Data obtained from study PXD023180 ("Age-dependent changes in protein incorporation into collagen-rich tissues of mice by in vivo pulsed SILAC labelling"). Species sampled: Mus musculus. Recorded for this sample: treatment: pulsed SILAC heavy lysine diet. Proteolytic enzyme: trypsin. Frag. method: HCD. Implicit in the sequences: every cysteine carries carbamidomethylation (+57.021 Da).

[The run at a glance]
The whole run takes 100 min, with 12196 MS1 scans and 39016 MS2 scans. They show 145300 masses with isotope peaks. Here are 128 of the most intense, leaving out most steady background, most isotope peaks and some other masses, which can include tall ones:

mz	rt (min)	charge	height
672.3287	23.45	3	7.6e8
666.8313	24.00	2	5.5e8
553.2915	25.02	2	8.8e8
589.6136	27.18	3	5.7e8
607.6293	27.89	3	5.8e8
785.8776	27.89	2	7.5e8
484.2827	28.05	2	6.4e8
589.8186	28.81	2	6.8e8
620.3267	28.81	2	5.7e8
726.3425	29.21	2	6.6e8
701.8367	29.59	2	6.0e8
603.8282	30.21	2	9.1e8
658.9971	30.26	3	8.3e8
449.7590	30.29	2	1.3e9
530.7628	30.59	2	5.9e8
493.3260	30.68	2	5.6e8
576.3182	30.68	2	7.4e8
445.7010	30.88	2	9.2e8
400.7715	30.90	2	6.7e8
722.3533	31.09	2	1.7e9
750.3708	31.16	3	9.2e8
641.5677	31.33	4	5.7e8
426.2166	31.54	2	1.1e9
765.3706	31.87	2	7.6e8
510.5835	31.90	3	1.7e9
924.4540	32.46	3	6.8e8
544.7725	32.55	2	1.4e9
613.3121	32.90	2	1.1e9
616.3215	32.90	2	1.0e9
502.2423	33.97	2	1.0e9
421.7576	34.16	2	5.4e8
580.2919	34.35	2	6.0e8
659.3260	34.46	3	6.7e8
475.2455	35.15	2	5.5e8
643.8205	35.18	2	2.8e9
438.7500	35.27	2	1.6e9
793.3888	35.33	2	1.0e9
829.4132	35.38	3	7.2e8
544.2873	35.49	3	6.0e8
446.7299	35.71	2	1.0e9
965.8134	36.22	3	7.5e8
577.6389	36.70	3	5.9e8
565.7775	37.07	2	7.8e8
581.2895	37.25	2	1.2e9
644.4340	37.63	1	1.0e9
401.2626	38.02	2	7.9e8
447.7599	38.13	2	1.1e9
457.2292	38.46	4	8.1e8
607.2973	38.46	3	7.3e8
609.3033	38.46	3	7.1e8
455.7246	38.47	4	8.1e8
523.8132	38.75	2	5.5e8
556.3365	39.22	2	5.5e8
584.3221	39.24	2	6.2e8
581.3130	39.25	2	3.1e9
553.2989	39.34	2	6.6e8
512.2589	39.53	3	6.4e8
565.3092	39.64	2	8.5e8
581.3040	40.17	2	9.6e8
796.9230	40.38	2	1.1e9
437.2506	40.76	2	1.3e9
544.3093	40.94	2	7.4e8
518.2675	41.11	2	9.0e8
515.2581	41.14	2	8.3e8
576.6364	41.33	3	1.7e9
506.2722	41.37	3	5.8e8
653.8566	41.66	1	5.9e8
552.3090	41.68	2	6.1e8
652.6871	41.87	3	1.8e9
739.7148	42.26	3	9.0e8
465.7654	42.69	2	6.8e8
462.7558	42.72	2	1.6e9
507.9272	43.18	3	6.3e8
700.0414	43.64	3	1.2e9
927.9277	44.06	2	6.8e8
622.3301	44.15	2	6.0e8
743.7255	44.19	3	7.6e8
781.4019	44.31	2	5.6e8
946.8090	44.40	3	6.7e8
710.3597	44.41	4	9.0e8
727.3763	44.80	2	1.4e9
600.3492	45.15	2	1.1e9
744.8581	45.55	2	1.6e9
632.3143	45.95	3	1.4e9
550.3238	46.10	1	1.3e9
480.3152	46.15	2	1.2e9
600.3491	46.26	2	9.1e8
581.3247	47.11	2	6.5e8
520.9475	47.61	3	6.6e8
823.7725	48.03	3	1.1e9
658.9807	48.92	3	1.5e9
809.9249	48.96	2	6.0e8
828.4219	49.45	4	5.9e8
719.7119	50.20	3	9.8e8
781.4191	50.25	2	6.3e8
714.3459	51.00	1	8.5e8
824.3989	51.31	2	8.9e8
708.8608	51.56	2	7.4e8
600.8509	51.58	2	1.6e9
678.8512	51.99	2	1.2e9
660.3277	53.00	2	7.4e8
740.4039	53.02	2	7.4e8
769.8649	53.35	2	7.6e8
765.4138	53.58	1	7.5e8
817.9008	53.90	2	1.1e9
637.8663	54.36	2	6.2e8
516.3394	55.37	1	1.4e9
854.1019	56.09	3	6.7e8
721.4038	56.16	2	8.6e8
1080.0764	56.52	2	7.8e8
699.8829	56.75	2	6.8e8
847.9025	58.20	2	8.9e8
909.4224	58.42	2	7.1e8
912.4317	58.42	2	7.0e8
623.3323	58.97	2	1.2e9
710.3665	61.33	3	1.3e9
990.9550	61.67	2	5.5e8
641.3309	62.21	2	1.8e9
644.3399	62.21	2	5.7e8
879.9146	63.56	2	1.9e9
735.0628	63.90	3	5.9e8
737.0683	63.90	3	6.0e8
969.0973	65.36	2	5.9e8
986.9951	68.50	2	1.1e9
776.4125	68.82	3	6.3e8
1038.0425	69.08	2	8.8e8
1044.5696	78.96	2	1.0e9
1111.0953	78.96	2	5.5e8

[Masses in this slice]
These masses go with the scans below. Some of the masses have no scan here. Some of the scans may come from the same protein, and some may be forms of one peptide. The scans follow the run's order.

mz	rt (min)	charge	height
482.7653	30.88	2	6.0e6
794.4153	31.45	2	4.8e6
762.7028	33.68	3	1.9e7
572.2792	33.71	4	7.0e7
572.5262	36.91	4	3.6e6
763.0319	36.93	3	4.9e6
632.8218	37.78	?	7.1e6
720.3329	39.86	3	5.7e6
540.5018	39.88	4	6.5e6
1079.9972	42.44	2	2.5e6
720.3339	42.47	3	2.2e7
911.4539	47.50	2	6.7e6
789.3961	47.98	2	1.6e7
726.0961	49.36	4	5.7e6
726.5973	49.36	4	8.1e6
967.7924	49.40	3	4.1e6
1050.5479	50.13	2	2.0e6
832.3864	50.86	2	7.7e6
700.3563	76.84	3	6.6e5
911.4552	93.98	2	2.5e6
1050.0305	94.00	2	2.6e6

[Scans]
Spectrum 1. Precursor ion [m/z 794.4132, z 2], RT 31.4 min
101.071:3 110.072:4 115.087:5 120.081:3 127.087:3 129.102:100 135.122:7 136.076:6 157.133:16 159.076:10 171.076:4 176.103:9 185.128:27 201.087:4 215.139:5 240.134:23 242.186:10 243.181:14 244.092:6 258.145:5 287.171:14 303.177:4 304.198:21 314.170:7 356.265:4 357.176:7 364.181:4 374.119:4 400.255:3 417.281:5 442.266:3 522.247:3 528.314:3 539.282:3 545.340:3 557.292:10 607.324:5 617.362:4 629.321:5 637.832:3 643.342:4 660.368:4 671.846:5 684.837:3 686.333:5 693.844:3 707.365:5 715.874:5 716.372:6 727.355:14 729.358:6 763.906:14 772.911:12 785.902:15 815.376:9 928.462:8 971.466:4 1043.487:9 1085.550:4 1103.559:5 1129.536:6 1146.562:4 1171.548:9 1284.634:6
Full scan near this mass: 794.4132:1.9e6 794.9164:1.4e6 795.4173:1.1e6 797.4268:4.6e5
Peak labels: 176.103 [y1 +R[+0.9840]], 304.198 [y2 +K], 417.281 [y3 +L], 545.340 [y4 +Q], 660.368 [y5 +D], 1146.562 [y9], 637.832 [y10(2+) +K], 185.128 [b2 +IA], 314.170 [b3 +E], 442.266 [b4 +K], 557.292 [b5 +D], 686.333 [b6 +E], 815.376 [b7 +E], 928.462 [b8 +I], 1043.487 [b9 +D], 522.247 [b9(2+)], 1171.548 [b10 +Q], 1284.634 [b11 +L], 159.076 [y1-NH3], 287.171 [y2-NH3], 400.255 [y3-NH3], 528.314 [y4-NH3], 643.342 [y5-NH3], 1129.536 [y9-NH3], 629.321 [y10-NH3(2+)], 693.844 [y11-NH3(2+)], 729.358 [y12-NH3(2+)], 539.282 [b5-H2O], 157.133 [a2], 785.902 [parent-NH3(2+)], 201.087 [AE internal], 240.134 [EK-H2O internal], 242.186 [LK internal], 244.092 [DQ internal], 258.145 [EK internal], 357.176 [IDQ internal], 374.119 [DEE internal], 101.071 [imm. Q]
Putative IDs:
1. IAEKDEEIDQLKR[+0.9840] - probable, 90%

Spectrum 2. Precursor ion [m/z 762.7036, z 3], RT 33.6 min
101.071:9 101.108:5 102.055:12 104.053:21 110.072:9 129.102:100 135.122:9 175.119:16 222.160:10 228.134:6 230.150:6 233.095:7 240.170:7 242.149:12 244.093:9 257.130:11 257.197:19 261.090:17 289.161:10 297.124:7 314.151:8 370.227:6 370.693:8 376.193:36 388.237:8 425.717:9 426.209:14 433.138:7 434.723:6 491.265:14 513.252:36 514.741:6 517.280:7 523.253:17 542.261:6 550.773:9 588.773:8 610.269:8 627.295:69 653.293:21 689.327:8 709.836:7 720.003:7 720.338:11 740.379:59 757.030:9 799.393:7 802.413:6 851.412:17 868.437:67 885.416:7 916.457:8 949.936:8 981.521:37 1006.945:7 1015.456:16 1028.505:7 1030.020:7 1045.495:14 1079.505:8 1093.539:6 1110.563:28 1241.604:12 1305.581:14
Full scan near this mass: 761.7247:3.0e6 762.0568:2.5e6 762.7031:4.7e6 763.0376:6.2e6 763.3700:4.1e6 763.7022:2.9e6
Peak labels: 175.119 [y1 +R], 289.161 [y2 +N], 376.193 [y3 +S], 513.252 [y4 +H], 257.130 [y4(2+)], 627.295 [y5 +N], 314.151 [y5(2+)], 740.379 [y6 +L], 370.693 [y6(2+)], 868.437 [y7 +Q], 434.723 [y7(2+)], 981.521 [y8 +I], 491.265 [y8(2+)], 1110.563 [y9 +E], 1241.604 [y10 +M], 799.393 [y13(2+) +LNE], 885.416 [y15(2+) +GD], 949.936 [y16(2+) +E], 1015.456 [y17(2+) +M], 1079.505 [y18(2+) +K], 720.003 [y18(3+)], 257.197 [b2 +KK], 129.102 [b2(2+)], 388.237 [b3 +M], 517.280 [b4 +E], 689.327 [b6 +GD], 802.413 [b7 +L], 916.457 [b8 +N], 1045.495 [b9 +E], 523.253 [b9(2+)], 588.773 [b10(2+) +M], 1305.581 [b11 +E], 653.293 [b11(2+)], 709.836 [b12(2+) +I], 610.269 [y5-NH3], 851.412 [y7-NH3], 425.717 [y7-H2O(2+)], 426.209 [y7-NH3(2+)], 1093.539 [y9-NH3], 1006.945 [y17-NH3(2+)], 240.170 [b2-NH3], 370.227 [b3-H2O], 514.741 [b9-NH3(2+)], 101.108 [a1], 757.030 [parent-NH3(3+)], 228.134 [LN internal], 233.095 [ME-CO internal], 242.149 [IQ internal], 244.093 [NE internal], 261.090 [ME internal], 433.138 [MEGD internal], 101.071 [imm. Q], 102.055 [imm. E], 104.053 [imm. M], 110.072 [imm. H], 720.338 [y18(3+)+i]
Putative IDs:
1. KKMEGDLNEMEIQLNHSNR - confident, 99%

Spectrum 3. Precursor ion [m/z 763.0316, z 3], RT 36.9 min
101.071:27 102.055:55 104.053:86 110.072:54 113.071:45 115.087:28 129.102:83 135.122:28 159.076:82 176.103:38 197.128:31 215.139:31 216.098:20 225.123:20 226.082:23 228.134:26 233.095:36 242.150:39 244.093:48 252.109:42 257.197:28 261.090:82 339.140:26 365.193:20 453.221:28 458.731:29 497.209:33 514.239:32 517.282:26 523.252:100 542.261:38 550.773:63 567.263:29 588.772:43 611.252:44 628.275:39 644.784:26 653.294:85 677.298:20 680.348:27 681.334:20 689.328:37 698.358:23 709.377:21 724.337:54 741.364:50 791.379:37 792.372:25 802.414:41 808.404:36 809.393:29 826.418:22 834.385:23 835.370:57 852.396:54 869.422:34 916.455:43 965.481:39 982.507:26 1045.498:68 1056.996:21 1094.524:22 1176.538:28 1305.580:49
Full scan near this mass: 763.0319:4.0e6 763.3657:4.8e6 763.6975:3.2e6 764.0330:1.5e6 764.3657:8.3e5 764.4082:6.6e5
Relative to scan 2, this peptide measures about 0.98 Da heavier. The peaks in common include scan 2's b6, b7, b8, b9, b9(2+), b10(2+), b11 and b11(2+). Moved by the same mass: scan 2's y1 to 176.103, y4 to 514.239, y5 to 628.275, y6 to 741.364, y7 to 869.422.
Peak labels: 176.103 [y1 +R[+0.9840]], 514.239 [y4 +HSN], 628.275 [y5 +N], 741.364 [y6 +L], 869.422 [y7 +Q], 982.507 [y8 +I], 257.197 [b2 +KK], 129.102 [b2(2+)], 517.282 [b4 +ME], 689.328 [b6 +GD], 802.414 [b7 +L], 916.455 [b8 +N], 458.731 [b8(2+)], 1045.498 [b9 +E], 523.252 [b9(2+)], 1176.538 [b10 +M], 588.772 [b10(2+)], 1305.580 [b11 +E], 653.294 [b11(2+)], 159.076 [y1-NH3], 497.209 [y4-NH3], 611.252 [y5-NH3], 724.337 [y6-NH3], 852.396 [y7-NH3], 965.481 [y8-NH3], 1094.524 [y9-NH3], 644.784 [b11-NH3(2+)], 216.098 [NE-CO internal], 226.082 [NE-H2O internal], 228.134 [LN internal], 233.095 [ME-CO internal], 242.150 [IQ internal], 244.093 [NE internal], 252.109 [NH internal], 261.090 [ME internal], 339.140 [NHS internal], 365.193 [LNH internal], 101.071 [imm. Q], 102.055 [imm. E], 104.053 [imm. M], 110.072 [imm. H]
Putative IDs:
1. KKMEGDLNEMEIQLNHSNR[+0.9840] - probable, 90%

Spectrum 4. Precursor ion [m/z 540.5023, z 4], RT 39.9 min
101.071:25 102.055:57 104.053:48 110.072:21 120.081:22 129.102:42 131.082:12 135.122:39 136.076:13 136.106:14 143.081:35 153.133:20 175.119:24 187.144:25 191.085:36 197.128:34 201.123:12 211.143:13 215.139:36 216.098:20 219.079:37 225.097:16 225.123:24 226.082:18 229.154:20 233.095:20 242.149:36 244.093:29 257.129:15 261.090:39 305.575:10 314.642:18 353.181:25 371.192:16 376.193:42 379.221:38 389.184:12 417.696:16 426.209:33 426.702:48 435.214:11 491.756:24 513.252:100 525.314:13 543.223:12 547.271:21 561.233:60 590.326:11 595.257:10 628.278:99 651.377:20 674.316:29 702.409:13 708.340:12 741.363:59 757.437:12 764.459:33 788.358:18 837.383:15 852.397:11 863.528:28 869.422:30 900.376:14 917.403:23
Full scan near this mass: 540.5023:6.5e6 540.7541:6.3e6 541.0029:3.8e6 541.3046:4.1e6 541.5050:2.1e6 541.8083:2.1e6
Compared with scan 3, this peptide measures about 128.09 Da lighter. Recurring here: scan 3's y5, y6 and y7. Moved by the same mass: scan 3's b4 to 389.184 (b3 here), b6 to 561.233 (b5 here), b7 to 674.316 (b6 here), b8 to 788.358 (b7 here), b9 to 917.403 (b8 here).
Peak labels: 175.119 [y1 +R], 376.193 [y3 +SN], 513.252 [y4 +H], 257.129 [y4(2+)], 628.278 [y5 +N[+0.9840]], 314.642 [y5(2+)], 741.363 [y6 +L], 869.422 [y7 +Q], 435.214 [y7(2+)], 491.756 [y8(2+) +I], 389.184 [b3 +KME], 561.233 [b5 +GD], 674.316 [b6 +L], 788.358 [b7 +N], 917.403 [b8 +E], 852.397 [y7-NH3], 426.209 [y7-H2O(2+)], 426.702 [y7-NH3(2+)], 547.271 [y9-H2O(2+)], 543.223 [b5-H2O], 900.376 [b8-NH3], 216.098 [NE-CO internal], 225.097 [HS internal], 226.082 [NE-H2O internal], 233.095 [ME-CO internal], 242.149 [IQ internal], 244.093 [NE internal], 261.090 [ME internal], 353.181 [EIQ-H2O internal], 371.192 [EIQ internal], 101.071 [imm. Q], 102.055 [imm. E], 104.053 [imm. M], 110.072 [imm. H]
Putative IDs:
1. KMEGDLNEMEIQLN[+0.9840]HSNR - confident, 99%

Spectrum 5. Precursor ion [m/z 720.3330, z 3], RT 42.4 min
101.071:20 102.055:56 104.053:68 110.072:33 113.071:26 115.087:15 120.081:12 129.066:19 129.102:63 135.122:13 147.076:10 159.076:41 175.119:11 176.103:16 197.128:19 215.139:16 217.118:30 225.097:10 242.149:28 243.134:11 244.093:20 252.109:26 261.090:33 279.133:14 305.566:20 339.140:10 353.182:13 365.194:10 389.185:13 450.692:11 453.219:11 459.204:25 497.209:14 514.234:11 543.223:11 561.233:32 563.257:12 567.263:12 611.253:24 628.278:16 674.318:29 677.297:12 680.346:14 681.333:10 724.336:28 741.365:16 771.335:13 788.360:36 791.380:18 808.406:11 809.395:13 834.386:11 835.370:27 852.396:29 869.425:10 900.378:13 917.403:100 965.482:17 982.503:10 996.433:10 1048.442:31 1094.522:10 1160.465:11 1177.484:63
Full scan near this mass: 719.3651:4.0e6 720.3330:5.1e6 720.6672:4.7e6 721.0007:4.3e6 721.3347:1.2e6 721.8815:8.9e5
Same neutral mass as scan 4, at another charge, but 3 min later. A modification may sit on another residue here, which would move the fragments between the two sites. Shared peaks include that scan's b3, b5, b6, b7, b8, y5, y6 and y7.
Peak labels: 176.103 [y1 +R[+0.9840]], 514.234 [y4 +HSN], 628.278 [y5 +N], 741.365 [y6 +L], 869.425 [y7 +Q], 982.503 [y8 +I], 389.185 [b3 +KME], 561.233 [b5 +GD], 674.318 [b6 +L], 788.360 [b7 +N], 917.403 [b8 +E], 459.204 [b8(2+)], 1048.442 [b9 +M], 1177.484 [b10 +E], 159.076 [y1-NH3], 497.209 [y4-NH3], 611.253 [y5-NH3], 724.336 [y6-NH3], 852.396 [y7-NH3], 965.482 [y8-NH3], 1094.522 [y9-NH3], 543.223 [b5-H2O], 771.335 [b7-NH3], 900.378 [b8-NH3], 450.692 [b8-NH3(2+)], 1160.465 [b10-NH3], 215.139 [EI-CO internal], 225.097 [HS internal], 242.149 [IQ internal], 243.134 [EI internal], 244.093 [NE internal], 252.109 [NH internal], 261.090 [ME internal], 339.140 [NHS internal], 365.194 [LNH internal], 101.071 [imm. Q], 102.055 [imm. E], 104.053 [imm. M], 110.072 [imm. H]
Putative IDs:
1. KMEGDLNEMEIQLNHSNR[+0.9840] - confident, 99%

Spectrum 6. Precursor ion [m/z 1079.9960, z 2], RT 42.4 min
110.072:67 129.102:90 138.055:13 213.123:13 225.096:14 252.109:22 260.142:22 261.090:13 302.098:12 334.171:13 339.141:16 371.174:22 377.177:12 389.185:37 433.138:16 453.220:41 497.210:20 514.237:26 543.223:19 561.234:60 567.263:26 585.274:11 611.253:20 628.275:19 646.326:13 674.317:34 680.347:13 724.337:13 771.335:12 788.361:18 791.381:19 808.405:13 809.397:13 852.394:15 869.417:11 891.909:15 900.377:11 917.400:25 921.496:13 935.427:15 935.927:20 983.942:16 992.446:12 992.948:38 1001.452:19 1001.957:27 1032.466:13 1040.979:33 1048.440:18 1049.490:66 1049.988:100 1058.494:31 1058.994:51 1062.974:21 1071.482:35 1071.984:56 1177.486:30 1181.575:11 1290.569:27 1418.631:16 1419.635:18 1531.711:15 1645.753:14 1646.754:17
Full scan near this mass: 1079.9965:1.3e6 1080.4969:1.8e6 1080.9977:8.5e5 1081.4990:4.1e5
The same neutral mass as scan 5, at another charge and at about the same time. Recurring here: scan 5's b6, b7, b8, b9, b10, y4, y5 and y7.
Peak labels: 377.177 [y3 +SNR[+0.9840]], 514.237 [y4 +H], 628.275 [y5 +N], 869.417 [y7 +QL], 260.142 [b2 +KM], 389.185 [b3 +E], 561.234 [b5 +GD], 674.317 [b6 +L], 788.361 [b7 +N], 917.400 [b8 +E], 1048.440 [b9 +M], 1177.486 [b10 +E], 1290.569 [b11 +I], 1418.631 [b12 +Q], 1531.711 [b13 +L], 1645.753 [b14 +N], 891.909 [b15(2+) +H], 935.427 [b16(2+) +S], 992.446 [b17(2+) +N], 497.210 [y4-NH3], 611.253 [y5-NH3], 724.337 [y6-NH3], 852.394 [y7-NH3], 371.174 [b3-H2O], 543.223 [b5-H2O], 771.335 [b7-NH3], 900.377 [b8-NH3], 983.942 [b17-NH3(2+)], 646.326 [a6], 1071.482 [parent-NH3(2+)], 225.096 [HS internal], 252.109 [NH internal], 261.090 [ME internal], 302.098 [EGD internal], 339.141 [NHS internal], 433.138 [MEGD internal], 110.072 [imm. H], 935.927 [b16(2+)+i], 1071.984 [parent-NH3(2+)+i], 1419.635 [b12+i], 1646.754 [b14+i]
Putative IDs:
1. KMEGDLNEMEIQLNHSNR[+0.9840] - probable, 90%

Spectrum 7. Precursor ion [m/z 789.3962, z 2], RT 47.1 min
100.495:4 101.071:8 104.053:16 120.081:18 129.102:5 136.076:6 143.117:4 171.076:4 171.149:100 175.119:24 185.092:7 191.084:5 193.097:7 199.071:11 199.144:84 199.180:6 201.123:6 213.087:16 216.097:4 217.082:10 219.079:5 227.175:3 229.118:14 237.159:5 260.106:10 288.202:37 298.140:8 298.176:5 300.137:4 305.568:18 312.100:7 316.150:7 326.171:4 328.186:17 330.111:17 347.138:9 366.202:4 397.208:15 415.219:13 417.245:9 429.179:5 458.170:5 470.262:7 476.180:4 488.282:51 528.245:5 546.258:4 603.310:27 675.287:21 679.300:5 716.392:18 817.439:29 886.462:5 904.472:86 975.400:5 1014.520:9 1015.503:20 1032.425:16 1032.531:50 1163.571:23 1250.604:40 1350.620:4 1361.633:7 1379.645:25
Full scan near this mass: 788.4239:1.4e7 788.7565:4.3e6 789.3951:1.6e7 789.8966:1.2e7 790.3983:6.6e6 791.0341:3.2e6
Peak labels: 175.119 [y1 +R], 288.202 [y2 +I], 417.245 [y3 +E], 488.282 [y4 +A], 603.310 [y5 +D], 716.392 [y6 +L], 817.439 [y7 +T], 904.472 [y8 +S], 1032.531 [y9 +Q], 1163.571 [y10 +M], 1250.604 [y11 +S], 1379.645 [y12 +E], 199.144 [b2 +VV], 328.186 [b3 +E], 415.219 [b4 +S], 546.258 [b5 +M], 886.462 [y8-H2O], 1014.520 [y9-H2O], 1015.503 [y9-NH3], 1361.633 [y12-H2O], 397.208 [b4-H2O], 528.245 [b5-H2O], 171.149 [a2], 191.084 [SM-CO internal], 199.071 [ES-H2O internal], 201.123 [VE-CO internal], 216.097 [QS internal], 217.082 [ES internal], 219.079 [SM internal], 229.118 [VE internal], 260.106 [MQ internal], 298.140 [VES-H2O internal], 316.150 [VES internal], 347.138 [SMQ internal], 476.180 [ESMQ internal], 101.071 [imm. Q], 104.053 [imm. M]
Putative IDs:
1. VVESMQSTLDAEIR - confident, 99%

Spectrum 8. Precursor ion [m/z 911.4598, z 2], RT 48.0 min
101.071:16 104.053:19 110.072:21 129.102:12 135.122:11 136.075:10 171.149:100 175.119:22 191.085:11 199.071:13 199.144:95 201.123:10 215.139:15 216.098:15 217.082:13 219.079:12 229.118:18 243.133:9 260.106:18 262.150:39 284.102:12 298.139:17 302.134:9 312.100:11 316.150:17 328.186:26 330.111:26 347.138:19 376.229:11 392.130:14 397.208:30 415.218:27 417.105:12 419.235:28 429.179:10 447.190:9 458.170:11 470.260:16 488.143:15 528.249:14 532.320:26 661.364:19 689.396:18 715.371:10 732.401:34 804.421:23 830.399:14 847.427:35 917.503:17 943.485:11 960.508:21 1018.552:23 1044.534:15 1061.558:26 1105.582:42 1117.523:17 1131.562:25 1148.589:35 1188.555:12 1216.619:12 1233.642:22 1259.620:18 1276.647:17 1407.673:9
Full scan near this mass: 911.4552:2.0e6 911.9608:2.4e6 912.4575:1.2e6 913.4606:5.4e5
Compared with scan 7, this peptide measures about 244.13 Da heavier. The peaks in common include that scan's b2, b3, b4 and y1. Shifted by that mass: that scan's y2 to 532.320 (y4 here), y3 to 661.364 (y5 here), y4 to 732.401 (y6 here), y5 to 847.427 (y7 here), y6 to 960.508 (y8 here).
Peak labels: 175.119 [y1 +R], 262.150 [y2 +S], 419.235 [y3 +R[+0.9840]], 532.320 [y4 +I], 661.364 [y5 +E], 732.401 [y6 +A], 847.427 [y7 +D], 960.508 [y8 +L], 1061.558 [y9 +T], 1148.589 [y10 +S], 1276.647 [y11 +Q], 199.144 [b2 +VV], 328.186 [b3 +E], 415.218 [b4 +S], 715.371 [y6-NH3], 830.399 [y7-NH3], 943.485 [y8-NH3], 1044.534 [y9-NH3], 1131.562 [y10-NH3], 1259.620 [y11-NH3], 397.208 [b4-H2O], 528.249 [b5-H2O], 171.149 [a2], 191.085 [SM-CO internal], 199.071 [ES-H2O internal], 201.123 [VE-CO internal], 215.139 [TL internal], 216.098 [QS internal], 217.082 [ES internal], 219.079 [SM internal], 229.118 [VE internal], 243.133 [EI internal], 260.106 [MQ internal], 298.139 [VES-H2O internal], 316.150 [VES internal], 347.138 [SMQ internal], 447.190 [VESM internal], 101.071 [imm. Q], 104.053 [imm. M]
Putative IDs:
1. VVESMQSTLDAEIR[+0.9840]SR - probable, 90%

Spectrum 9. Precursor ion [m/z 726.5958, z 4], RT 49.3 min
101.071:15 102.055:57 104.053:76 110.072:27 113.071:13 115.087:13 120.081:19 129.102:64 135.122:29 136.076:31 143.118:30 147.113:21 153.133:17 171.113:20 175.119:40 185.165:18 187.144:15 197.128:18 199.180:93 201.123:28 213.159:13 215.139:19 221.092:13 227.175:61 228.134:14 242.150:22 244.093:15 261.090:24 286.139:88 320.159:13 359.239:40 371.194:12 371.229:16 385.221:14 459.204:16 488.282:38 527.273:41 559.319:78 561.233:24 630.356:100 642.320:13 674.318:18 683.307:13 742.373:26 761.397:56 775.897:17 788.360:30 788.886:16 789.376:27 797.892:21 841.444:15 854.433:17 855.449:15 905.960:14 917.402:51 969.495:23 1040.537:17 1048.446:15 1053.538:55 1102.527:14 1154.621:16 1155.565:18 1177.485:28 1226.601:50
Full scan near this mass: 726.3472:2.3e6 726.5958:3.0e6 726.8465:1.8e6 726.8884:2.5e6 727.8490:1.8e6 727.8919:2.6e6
Peak labels: 175.119 [y1 +R], 359.239 [y3 +AL], 488.282 [y4 +E], 559.319 [y5 +A], 630.356 [y6 +A], 761.397 [y7 +M], 742.373 [y13(2+)], 561.233 [b5], 674.318 [b6 +L], 788.360 [b7 +N], 917.402 [b8 +E], 459.204 [b8(2+)], 1048.446 [b9 +M], 1177.485 [b10 +E], 1102.527 [y10-NH3], 797.892 [y14-NH3(2+)], 854.433 [y15-NH3(2+)], 286.139 [GDL internal], 371.194 [EIQ internal], 101.071 [imm. Q], 102.055 [imm. E], 104.053 [imm. M], 110.072 [imm. H]
Putative IDs:
1. KMEGDLNEMEIQLNHSN[+0.9840]RMAAEALR picked at isotope +2 - possible, 55%
2. KMEGDLNEMEIQLN[+0.9840]HSNRMAAEALR picked at isotope +2 - unlikely, 35%

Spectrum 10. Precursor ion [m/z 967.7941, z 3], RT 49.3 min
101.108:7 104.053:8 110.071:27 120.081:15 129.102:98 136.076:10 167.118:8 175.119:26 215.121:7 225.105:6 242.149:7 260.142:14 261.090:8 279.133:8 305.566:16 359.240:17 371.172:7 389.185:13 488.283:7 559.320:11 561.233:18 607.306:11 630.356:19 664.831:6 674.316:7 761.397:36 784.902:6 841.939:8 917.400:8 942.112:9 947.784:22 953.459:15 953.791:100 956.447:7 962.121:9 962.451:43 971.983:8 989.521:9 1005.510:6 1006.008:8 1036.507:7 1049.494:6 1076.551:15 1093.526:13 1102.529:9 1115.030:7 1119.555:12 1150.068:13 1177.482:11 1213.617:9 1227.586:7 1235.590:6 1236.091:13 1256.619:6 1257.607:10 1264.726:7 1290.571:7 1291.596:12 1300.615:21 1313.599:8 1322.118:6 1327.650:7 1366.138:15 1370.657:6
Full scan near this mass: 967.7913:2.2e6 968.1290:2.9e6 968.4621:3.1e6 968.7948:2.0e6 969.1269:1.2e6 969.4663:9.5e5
Relative to scan 4, the neutral mass is about 742.38 Da heavier. Shared peaks include that scan's b3, b5, b6, b8 and y1. Moved by the same mass: that scan's y5 to 1370.657 (y12 here).
Peak labels: 175.119 [y1 +R], 359.240 [y3 +AL], 488.283 [y4 +E], 559.320 [y5 +A], 630.356 [y6 +A], 761.397 [y7 +M], 1119.555 [y10 +SNR[+0.9840]], 1256.619 [y11 +H], 1370.657 [y12 +N], 260.142 [b2 +KM], 389.185 [b3 +E], 561.233 [b5 +GD], 674.316 [b6 +L], 917.400 [b8 +NE], 1177.482 [b10 +ME], 1290.571 [b11 +I], 1102.529 [y10-NH3], 371.172 [b3-H2O], 101.108 [a1], 962.121 [parent-NH3(3+)], 104.053 [imm. M], 110.071 [imm. H]
Putative IDs:
1. KMEGDLNEMEIQLNHSNR[+0.9840]MAAEALR - confident, 99%

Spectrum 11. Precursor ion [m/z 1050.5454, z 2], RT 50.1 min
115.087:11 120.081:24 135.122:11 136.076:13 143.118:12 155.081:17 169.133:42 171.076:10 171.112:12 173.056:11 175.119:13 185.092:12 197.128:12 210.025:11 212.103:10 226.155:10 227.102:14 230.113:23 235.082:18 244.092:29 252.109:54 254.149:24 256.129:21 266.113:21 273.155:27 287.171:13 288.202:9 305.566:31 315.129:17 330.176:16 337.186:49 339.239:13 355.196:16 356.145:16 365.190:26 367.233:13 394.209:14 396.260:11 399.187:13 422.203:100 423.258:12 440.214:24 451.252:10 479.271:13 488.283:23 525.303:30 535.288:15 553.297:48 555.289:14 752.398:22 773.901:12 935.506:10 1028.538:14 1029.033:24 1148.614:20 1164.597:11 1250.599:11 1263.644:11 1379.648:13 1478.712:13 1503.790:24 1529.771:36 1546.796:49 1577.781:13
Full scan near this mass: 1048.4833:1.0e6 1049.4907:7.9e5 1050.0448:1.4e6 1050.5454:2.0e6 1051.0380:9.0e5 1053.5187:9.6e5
Peak labels: 175.119 [y1 +R], 288.202 [y2 +I], 488.283 [y4 +AE], 1250.599 [y11], 1379.648 [y12 +E], 1478.712 [y13 +V], 1577.781 [y14 +V], 252.109 [b2 +NH], 365.190 [b3 +I], 935.506 [b8], 235.082 [b2-NH3]
Putative IDs:
1. NHIRVVESMQSTLDAEIR picked at isotope +2 - possible, 50%
2. NHLRVVESMQSTLDAEIR picked at isotope +2 - possible, 50%

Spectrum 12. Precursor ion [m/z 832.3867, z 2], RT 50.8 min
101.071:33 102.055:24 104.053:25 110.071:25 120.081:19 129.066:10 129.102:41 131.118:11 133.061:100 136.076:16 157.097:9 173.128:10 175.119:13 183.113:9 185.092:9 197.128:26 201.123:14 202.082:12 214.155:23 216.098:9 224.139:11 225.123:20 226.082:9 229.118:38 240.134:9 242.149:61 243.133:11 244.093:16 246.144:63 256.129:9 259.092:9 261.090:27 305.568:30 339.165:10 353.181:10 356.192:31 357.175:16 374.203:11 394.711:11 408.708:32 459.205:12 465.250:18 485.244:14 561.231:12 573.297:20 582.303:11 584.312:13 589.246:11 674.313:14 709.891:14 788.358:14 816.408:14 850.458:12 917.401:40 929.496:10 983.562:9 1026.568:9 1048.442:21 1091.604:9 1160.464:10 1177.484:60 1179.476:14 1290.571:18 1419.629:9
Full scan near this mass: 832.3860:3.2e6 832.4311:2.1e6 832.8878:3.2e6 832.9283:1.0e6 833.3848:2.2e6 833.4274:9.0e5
Compared with scan 5, the neutral mass is about 495.22 Da lighter. The peaks in common include scan 5's b5, b6, b7, b8, b8(2+), b9 and b10. Shifted by that mass: that scan's y5 to 133.061 (y1 here), y6 to 246.144 (y2 here), y7 to 374.203 (y3 here).
Peak labels: 133.061 [y1 +N], 246.144 [y2 +L], 374.203 [y3 +Q], 561.231 [b5], 674.313 [b6 +L], 788.358 [b7 +N], 917.401 [b8 +E], 459.205 [b8(2+)], 1048.442 [b9 +M], 1177.484 [b10 +E], 589.246 [b10(2+)], 1290.571 [b11 +I], 229.118 [y2-NH3], 356.192 [y3-H2O], 357.175 [y3-NH3], 1160.464 [b10-NH3], 101.071 [imm. Q], 102.055 [imm. E], 104.053 [imm. M]
Putative IDs:
1. KMEGDLNEMEIQLN - confident, 99%

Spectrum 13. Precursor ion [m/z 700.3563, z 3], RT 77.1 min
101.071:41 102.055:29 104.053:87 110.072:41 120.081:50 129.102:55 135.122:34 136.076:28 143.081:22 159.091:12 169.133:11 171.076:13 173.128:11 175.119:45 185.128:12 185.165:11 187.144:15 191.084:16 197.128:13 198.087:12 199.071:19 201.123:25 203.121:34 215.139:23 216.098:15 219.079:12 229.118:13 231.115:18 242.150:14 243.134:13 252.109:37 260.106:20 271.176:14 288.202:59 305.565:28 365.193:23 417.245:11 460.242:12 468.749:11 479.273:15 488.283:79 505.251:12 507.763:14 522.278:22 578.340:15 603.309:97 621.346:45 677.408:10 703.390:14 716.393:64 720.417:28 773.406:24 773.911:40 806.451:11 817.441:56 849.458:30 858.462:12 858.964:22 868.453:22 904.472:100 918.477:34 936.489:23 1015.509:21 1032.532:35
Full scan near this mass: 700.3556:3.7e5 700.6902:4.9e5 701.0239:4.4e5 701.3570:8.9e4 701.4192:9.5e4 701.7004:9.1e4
Peak labels: 175.119 [y1 +R], 288.202 [y2 +I], 417.245 [y3 +E], 488.283 [y4 +A], 603.309 [y5 +D], 716.393 [y6 +L], 817.441 [y7 +T], 904.472 [y8 +S], 1032.532 [y9 +Q], 252.109 [b2 +NH], 365.193 [b3 +I], 522.278 [b4 +R[+0.9840]], 621.346 [b5 +V], 720.417 [b6 +V], 849.458 [b7 +E], 936.489 [b8 +S], 468.749 [b8(2+)], 271.176 [y2-NH3], 1015.509 [y9-NH3], 507.763 [y9-H2O(2+)], 505.251 [b4-NH3], 703.390 [b6-NH3], 918.477 [b8-H2O], 187.144 [TL-CO internal], 191.084 [SM-CO internal], 197.128 [TL-H2O internal], 198.087 [QS-H2O internal], 201.123 [VE-CO internal], 215.139 [TL internal], 216.098 [QS internal], 219.079 [SM internal], 229.118 [VE internal], 243.134 [EI internal], 260.106 [MQ internal], 101.071 [imm. Q], 102.055 [imm. E], 104.053 [imm. M], 110.072 [imm. H]
Putative IDs:
1. NHIR[+0.9840]VVESMQSTLDAEIR - possible, 45%
2. NHLR[+0.9840]VVESMQSTLDAEIR - possible, 45%

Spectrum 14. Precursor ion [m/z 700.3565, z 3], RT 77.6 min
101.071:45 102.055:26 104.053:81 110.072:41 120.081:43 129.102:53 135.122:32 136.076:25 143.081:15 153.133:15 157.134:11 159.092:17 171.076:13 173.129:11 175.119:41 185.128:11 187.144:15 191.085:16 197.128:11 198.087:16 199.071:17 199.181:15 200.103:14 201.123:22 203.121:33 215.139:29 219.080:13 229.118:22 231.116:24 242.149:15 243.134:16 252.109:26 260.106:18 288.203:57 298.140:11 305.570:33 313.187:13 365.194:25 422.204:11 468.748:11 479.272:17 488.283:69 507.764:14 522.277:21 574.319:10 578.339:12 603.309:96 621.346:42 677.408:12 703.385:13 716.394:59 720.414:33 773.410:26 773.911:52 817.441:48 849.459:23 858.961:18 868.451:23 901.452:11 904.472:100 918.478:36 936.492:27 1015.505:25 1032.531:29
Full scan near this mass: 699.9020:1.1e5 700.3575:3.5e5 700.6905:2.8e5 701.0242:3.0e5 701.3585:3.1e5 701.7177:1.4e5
Peak labels: 175.119 [y1 +R], 288.203 [y2 +I], 488.283 [y4 +AE], 603.309 [y5 +D], 716.394 [y6 +L], 817.441 [y7 +T], 904.472 [y8 +S], 1032.531 [y9 +Q], 252.109 [b2 +NH], 365.194 [b3 +I], 522.277 [b4 +R[+0.9840]], 621.346 [b5 +V], 720.414 [b6 +V], 849.459 [b7 +E], 936.492 [b8 +S], 468.748 [b8(2+)], 1015.505 [y9-NH3], 507.764 [y9-H2O(2+)], 703.385 [b6-NH3], 918.478 [b8-H2O], 187.144 [TL-CO internal], 191.085 [SM-CO internal], 197.128 [TL-H2O internal], 201.123 [VE-CO internal], 215.139 [TL internal], 219.080 [SM internal], 229.118 [VE internal], 243.134 [EI internal], 260.106 [MQ internal], 101.071 [imm. Q], 102.055 [imm. E], 104.053 [imm. M], 110.072 [imm. H]
Putative IDs:
1. NHIR[+0.9840]VVESMQSTLDAEIR - possible, 45%
2. NHLR[+0.9840]VVESMQSTLDAEIR - possible, 45%

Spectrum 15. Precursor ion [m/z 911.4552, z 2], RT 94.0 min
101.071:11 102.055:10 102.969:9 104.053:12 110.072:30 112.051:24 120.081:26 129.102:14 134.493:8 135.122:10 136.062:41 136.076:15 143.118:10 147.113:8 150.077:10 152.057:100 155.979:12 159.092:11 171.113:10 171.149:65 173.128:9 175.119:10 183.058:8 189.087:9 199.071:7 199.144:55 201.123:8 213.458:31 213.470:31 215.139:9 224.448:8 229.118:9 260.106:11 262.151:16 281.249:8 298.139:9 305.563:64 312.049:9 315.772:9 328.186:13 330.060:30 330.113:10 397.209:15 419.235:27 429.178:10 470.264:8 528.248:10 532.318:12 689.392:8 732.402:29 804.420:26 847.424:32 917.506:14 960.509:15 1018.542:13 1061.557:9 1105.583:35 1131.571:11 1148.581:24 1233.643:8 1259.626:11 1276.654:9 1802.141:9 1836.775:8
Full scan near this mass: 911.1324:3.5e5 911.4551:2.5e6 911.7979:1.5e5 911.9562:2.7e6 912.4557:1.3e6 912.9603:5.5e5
Same precursor as scan 8, but 46 min later. The peaks in common include scan 8's y3, y4, y6, y7, y8, y9, y10 and y11.
Peak labels: 175.119 [y1 +R], 262.151 [y2 +S], 419.235 [y3 +R[+0.9840]], 532.318 [y4 +I], 732.402 [y6 +AE], 847.424 [y7 +D], 960.509 [y8 +L], 1061.557 [y9 +T], 1148.581 [y10 +S], 1276.654 [y11 +Q], 199.144 [b2 +VV], 328.186 [b3 +E], 1131.571 [y10-NH3], 1259.626 [y11-NH3], 397.209 [b4-H2O], 528.248 [b5-H2O], 171.149 [a2], 101.071 [imm. Q], 102.055 [imm. E], 104.053 [imm. M]
Putative IDs:
1. VVESMQSTLDAEIR[+0.9840]SR - probable, 90%

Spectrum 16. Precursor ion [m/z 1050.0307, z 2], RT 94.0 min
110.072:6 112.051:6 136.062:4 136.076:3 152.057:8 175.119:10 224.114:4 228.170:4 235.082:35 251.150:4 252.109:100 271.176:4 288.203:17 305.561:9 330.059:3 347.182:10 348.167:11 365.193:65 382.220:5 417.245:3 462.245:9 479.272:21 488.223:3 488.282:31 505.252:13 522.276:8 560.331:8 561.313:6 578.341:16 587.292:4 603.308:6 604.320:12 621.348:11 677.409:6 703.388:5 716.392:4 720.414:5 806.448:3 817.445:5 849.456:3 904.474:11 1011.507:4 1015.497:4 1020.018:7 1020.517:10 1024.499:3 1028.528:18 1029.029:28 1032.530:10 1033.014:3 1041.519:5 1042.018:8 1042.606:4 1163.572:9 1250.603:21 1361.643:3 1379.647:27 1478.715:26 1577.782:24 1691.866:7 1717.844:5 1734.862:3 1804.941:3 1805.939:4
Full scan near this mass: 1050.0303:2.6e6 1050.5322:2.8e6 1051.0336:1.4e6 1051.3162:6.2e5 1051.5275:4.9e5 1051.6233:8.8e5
Peak labels: 175.119 [y1 +R], 288.203 [y2 +I], 417.245 [y3 +E], 488.282 [y4 +A], 603.308 [y5 +D], 716.392 [y6 +L], 817.445 [y7 +T], 904.474 [y8 +S], 1032.530 [y9 +Q], 1163.572 [y10 +M], 1250.603 [y11 +S], 1379.647 [y12 +E], 1478.715 [y13 +V], 1577.782 [y14 +V], 1734.862 [y15 +R[+0.9840]], 252.109 [b2 +NH], 365.193 [b3 +I], 522.276 [b4 +R[+0.9840]], 621.348 [b5 +V], 720.414 [b6 +V], 849.456 [b7 +E], 271.176 [y2-NH3], 1015.497 [y9-NH3], 1361.643 [y12-H2O], 1717.844 [y15-NH3], 235.082 [b2-NH3], 347.182 [b3-H2O], 348.167 [b3-NH3], 505.252 [b4-NH3], 604.320 [b5-NH3], 703.388 [b6-NH3], 224.114 [a2], 1041.519 [parent-NH3(2+)], 251.150 [HI internal], 110.072 [imm. H], 1042.018 [parent-NH3(2+)+i]
Putative IDs:
1. NHIR[+0.9840]VVESMQSTLDAEIR - possible, 45%
2. NHLR[+0.9840]VVESMQSTLDAEIR - possible, 45%

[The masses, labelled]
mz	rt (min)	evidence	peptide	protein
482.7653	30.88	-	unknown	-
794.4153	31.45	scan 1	IAEKDEEIDQLKR[+0.9840]	Myh1 (or a close relative)
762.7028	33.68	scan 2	KKMEGDLNEMEIQLNHSNR	Myh1 (or a close relative)
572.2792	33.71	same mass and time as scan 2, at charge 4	KKMEGDLNEMEIQLNHSNR	Myh1 (or a close relative)
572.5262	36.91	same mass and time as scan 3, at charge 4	KKMEGDLNEMEIQLNHSNR[+0.9840]	Myh1 (or a close relative)
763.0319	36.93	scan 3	KKMEGDLNEMEIQLNHSNR[+0.9840]	Myh1 (or a close relative)
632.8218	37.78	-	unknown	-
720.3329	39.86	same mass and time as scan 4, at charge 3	KMEGDLNEMEIQLN[+0.9840]HSNR	Myh1 (or a close relative)
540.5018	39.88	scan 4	KMEGDLNEMEIQLN[+0.9840]HSNR	Myh1 (or a close relative)
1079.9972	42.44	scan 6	KMEGDLNEMEIQLNHSNR[+0.9840]	Myh1 (or a close relative)
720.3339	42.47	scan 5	KMEGDLNEMEIQLNHSNR[+0.9840]	Myh1 (or a close relative)
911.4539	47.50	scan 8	VVESMQSTLDAEIR[+0.9840]SR	Myh1 (or a close relative)
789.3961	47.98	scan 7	VVESMQSTLDAEIR	Myh1 (or a close relative)
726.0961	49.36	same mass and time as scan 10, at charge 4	KMEGDLNEMEIQLNHSNR[+0.9840]MAAEALR	Myh1 (or a close relative)
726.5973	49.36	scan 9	KMEGDLNEMEIQLNHSN[+0.9840]RMAAEALR picked at isotope +2 (uncertain)	Myh1 (or a close relative)
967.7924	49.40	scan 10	KMEGDLNEMEIQLNHSNR[+0.9840]MAAEALR	Myh1 (or a close relative)
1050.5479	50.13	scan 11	NHIRVVESMQSTLDAEIR picked at isotope +2 (I or L uncertain)	Myh1 (or a close relative)
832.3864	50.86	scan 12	KMEGDLNEMEIQLN	Myh1 (or a close relative)
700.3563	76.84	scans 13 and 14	NHIR[+0.9840]VVESMQSTLDAEIR (I or L uncertain)	Myh1 (or a close relative)
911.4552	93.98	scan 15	VVESMQSTLDAEIR[+0.9840]SR	Myh1 (or a close relative)
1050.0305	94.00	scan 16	NHIR[+0.9840]VVESMQSTLDAEIR (I or L uncertain)	Myh1 (or a close relative)

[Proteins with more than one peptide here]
- Scans 1, 2, 3, 4, 5, 6, 7, 8, 9, 10, 11, 12, 13, 14, 15 and 16: 8 peptides of Myosin-1 (Myh1, Q5SX40). These scans cover residues 1583-1615 and 1623-1648 of its 1942 residues. Each could also come from a close relative.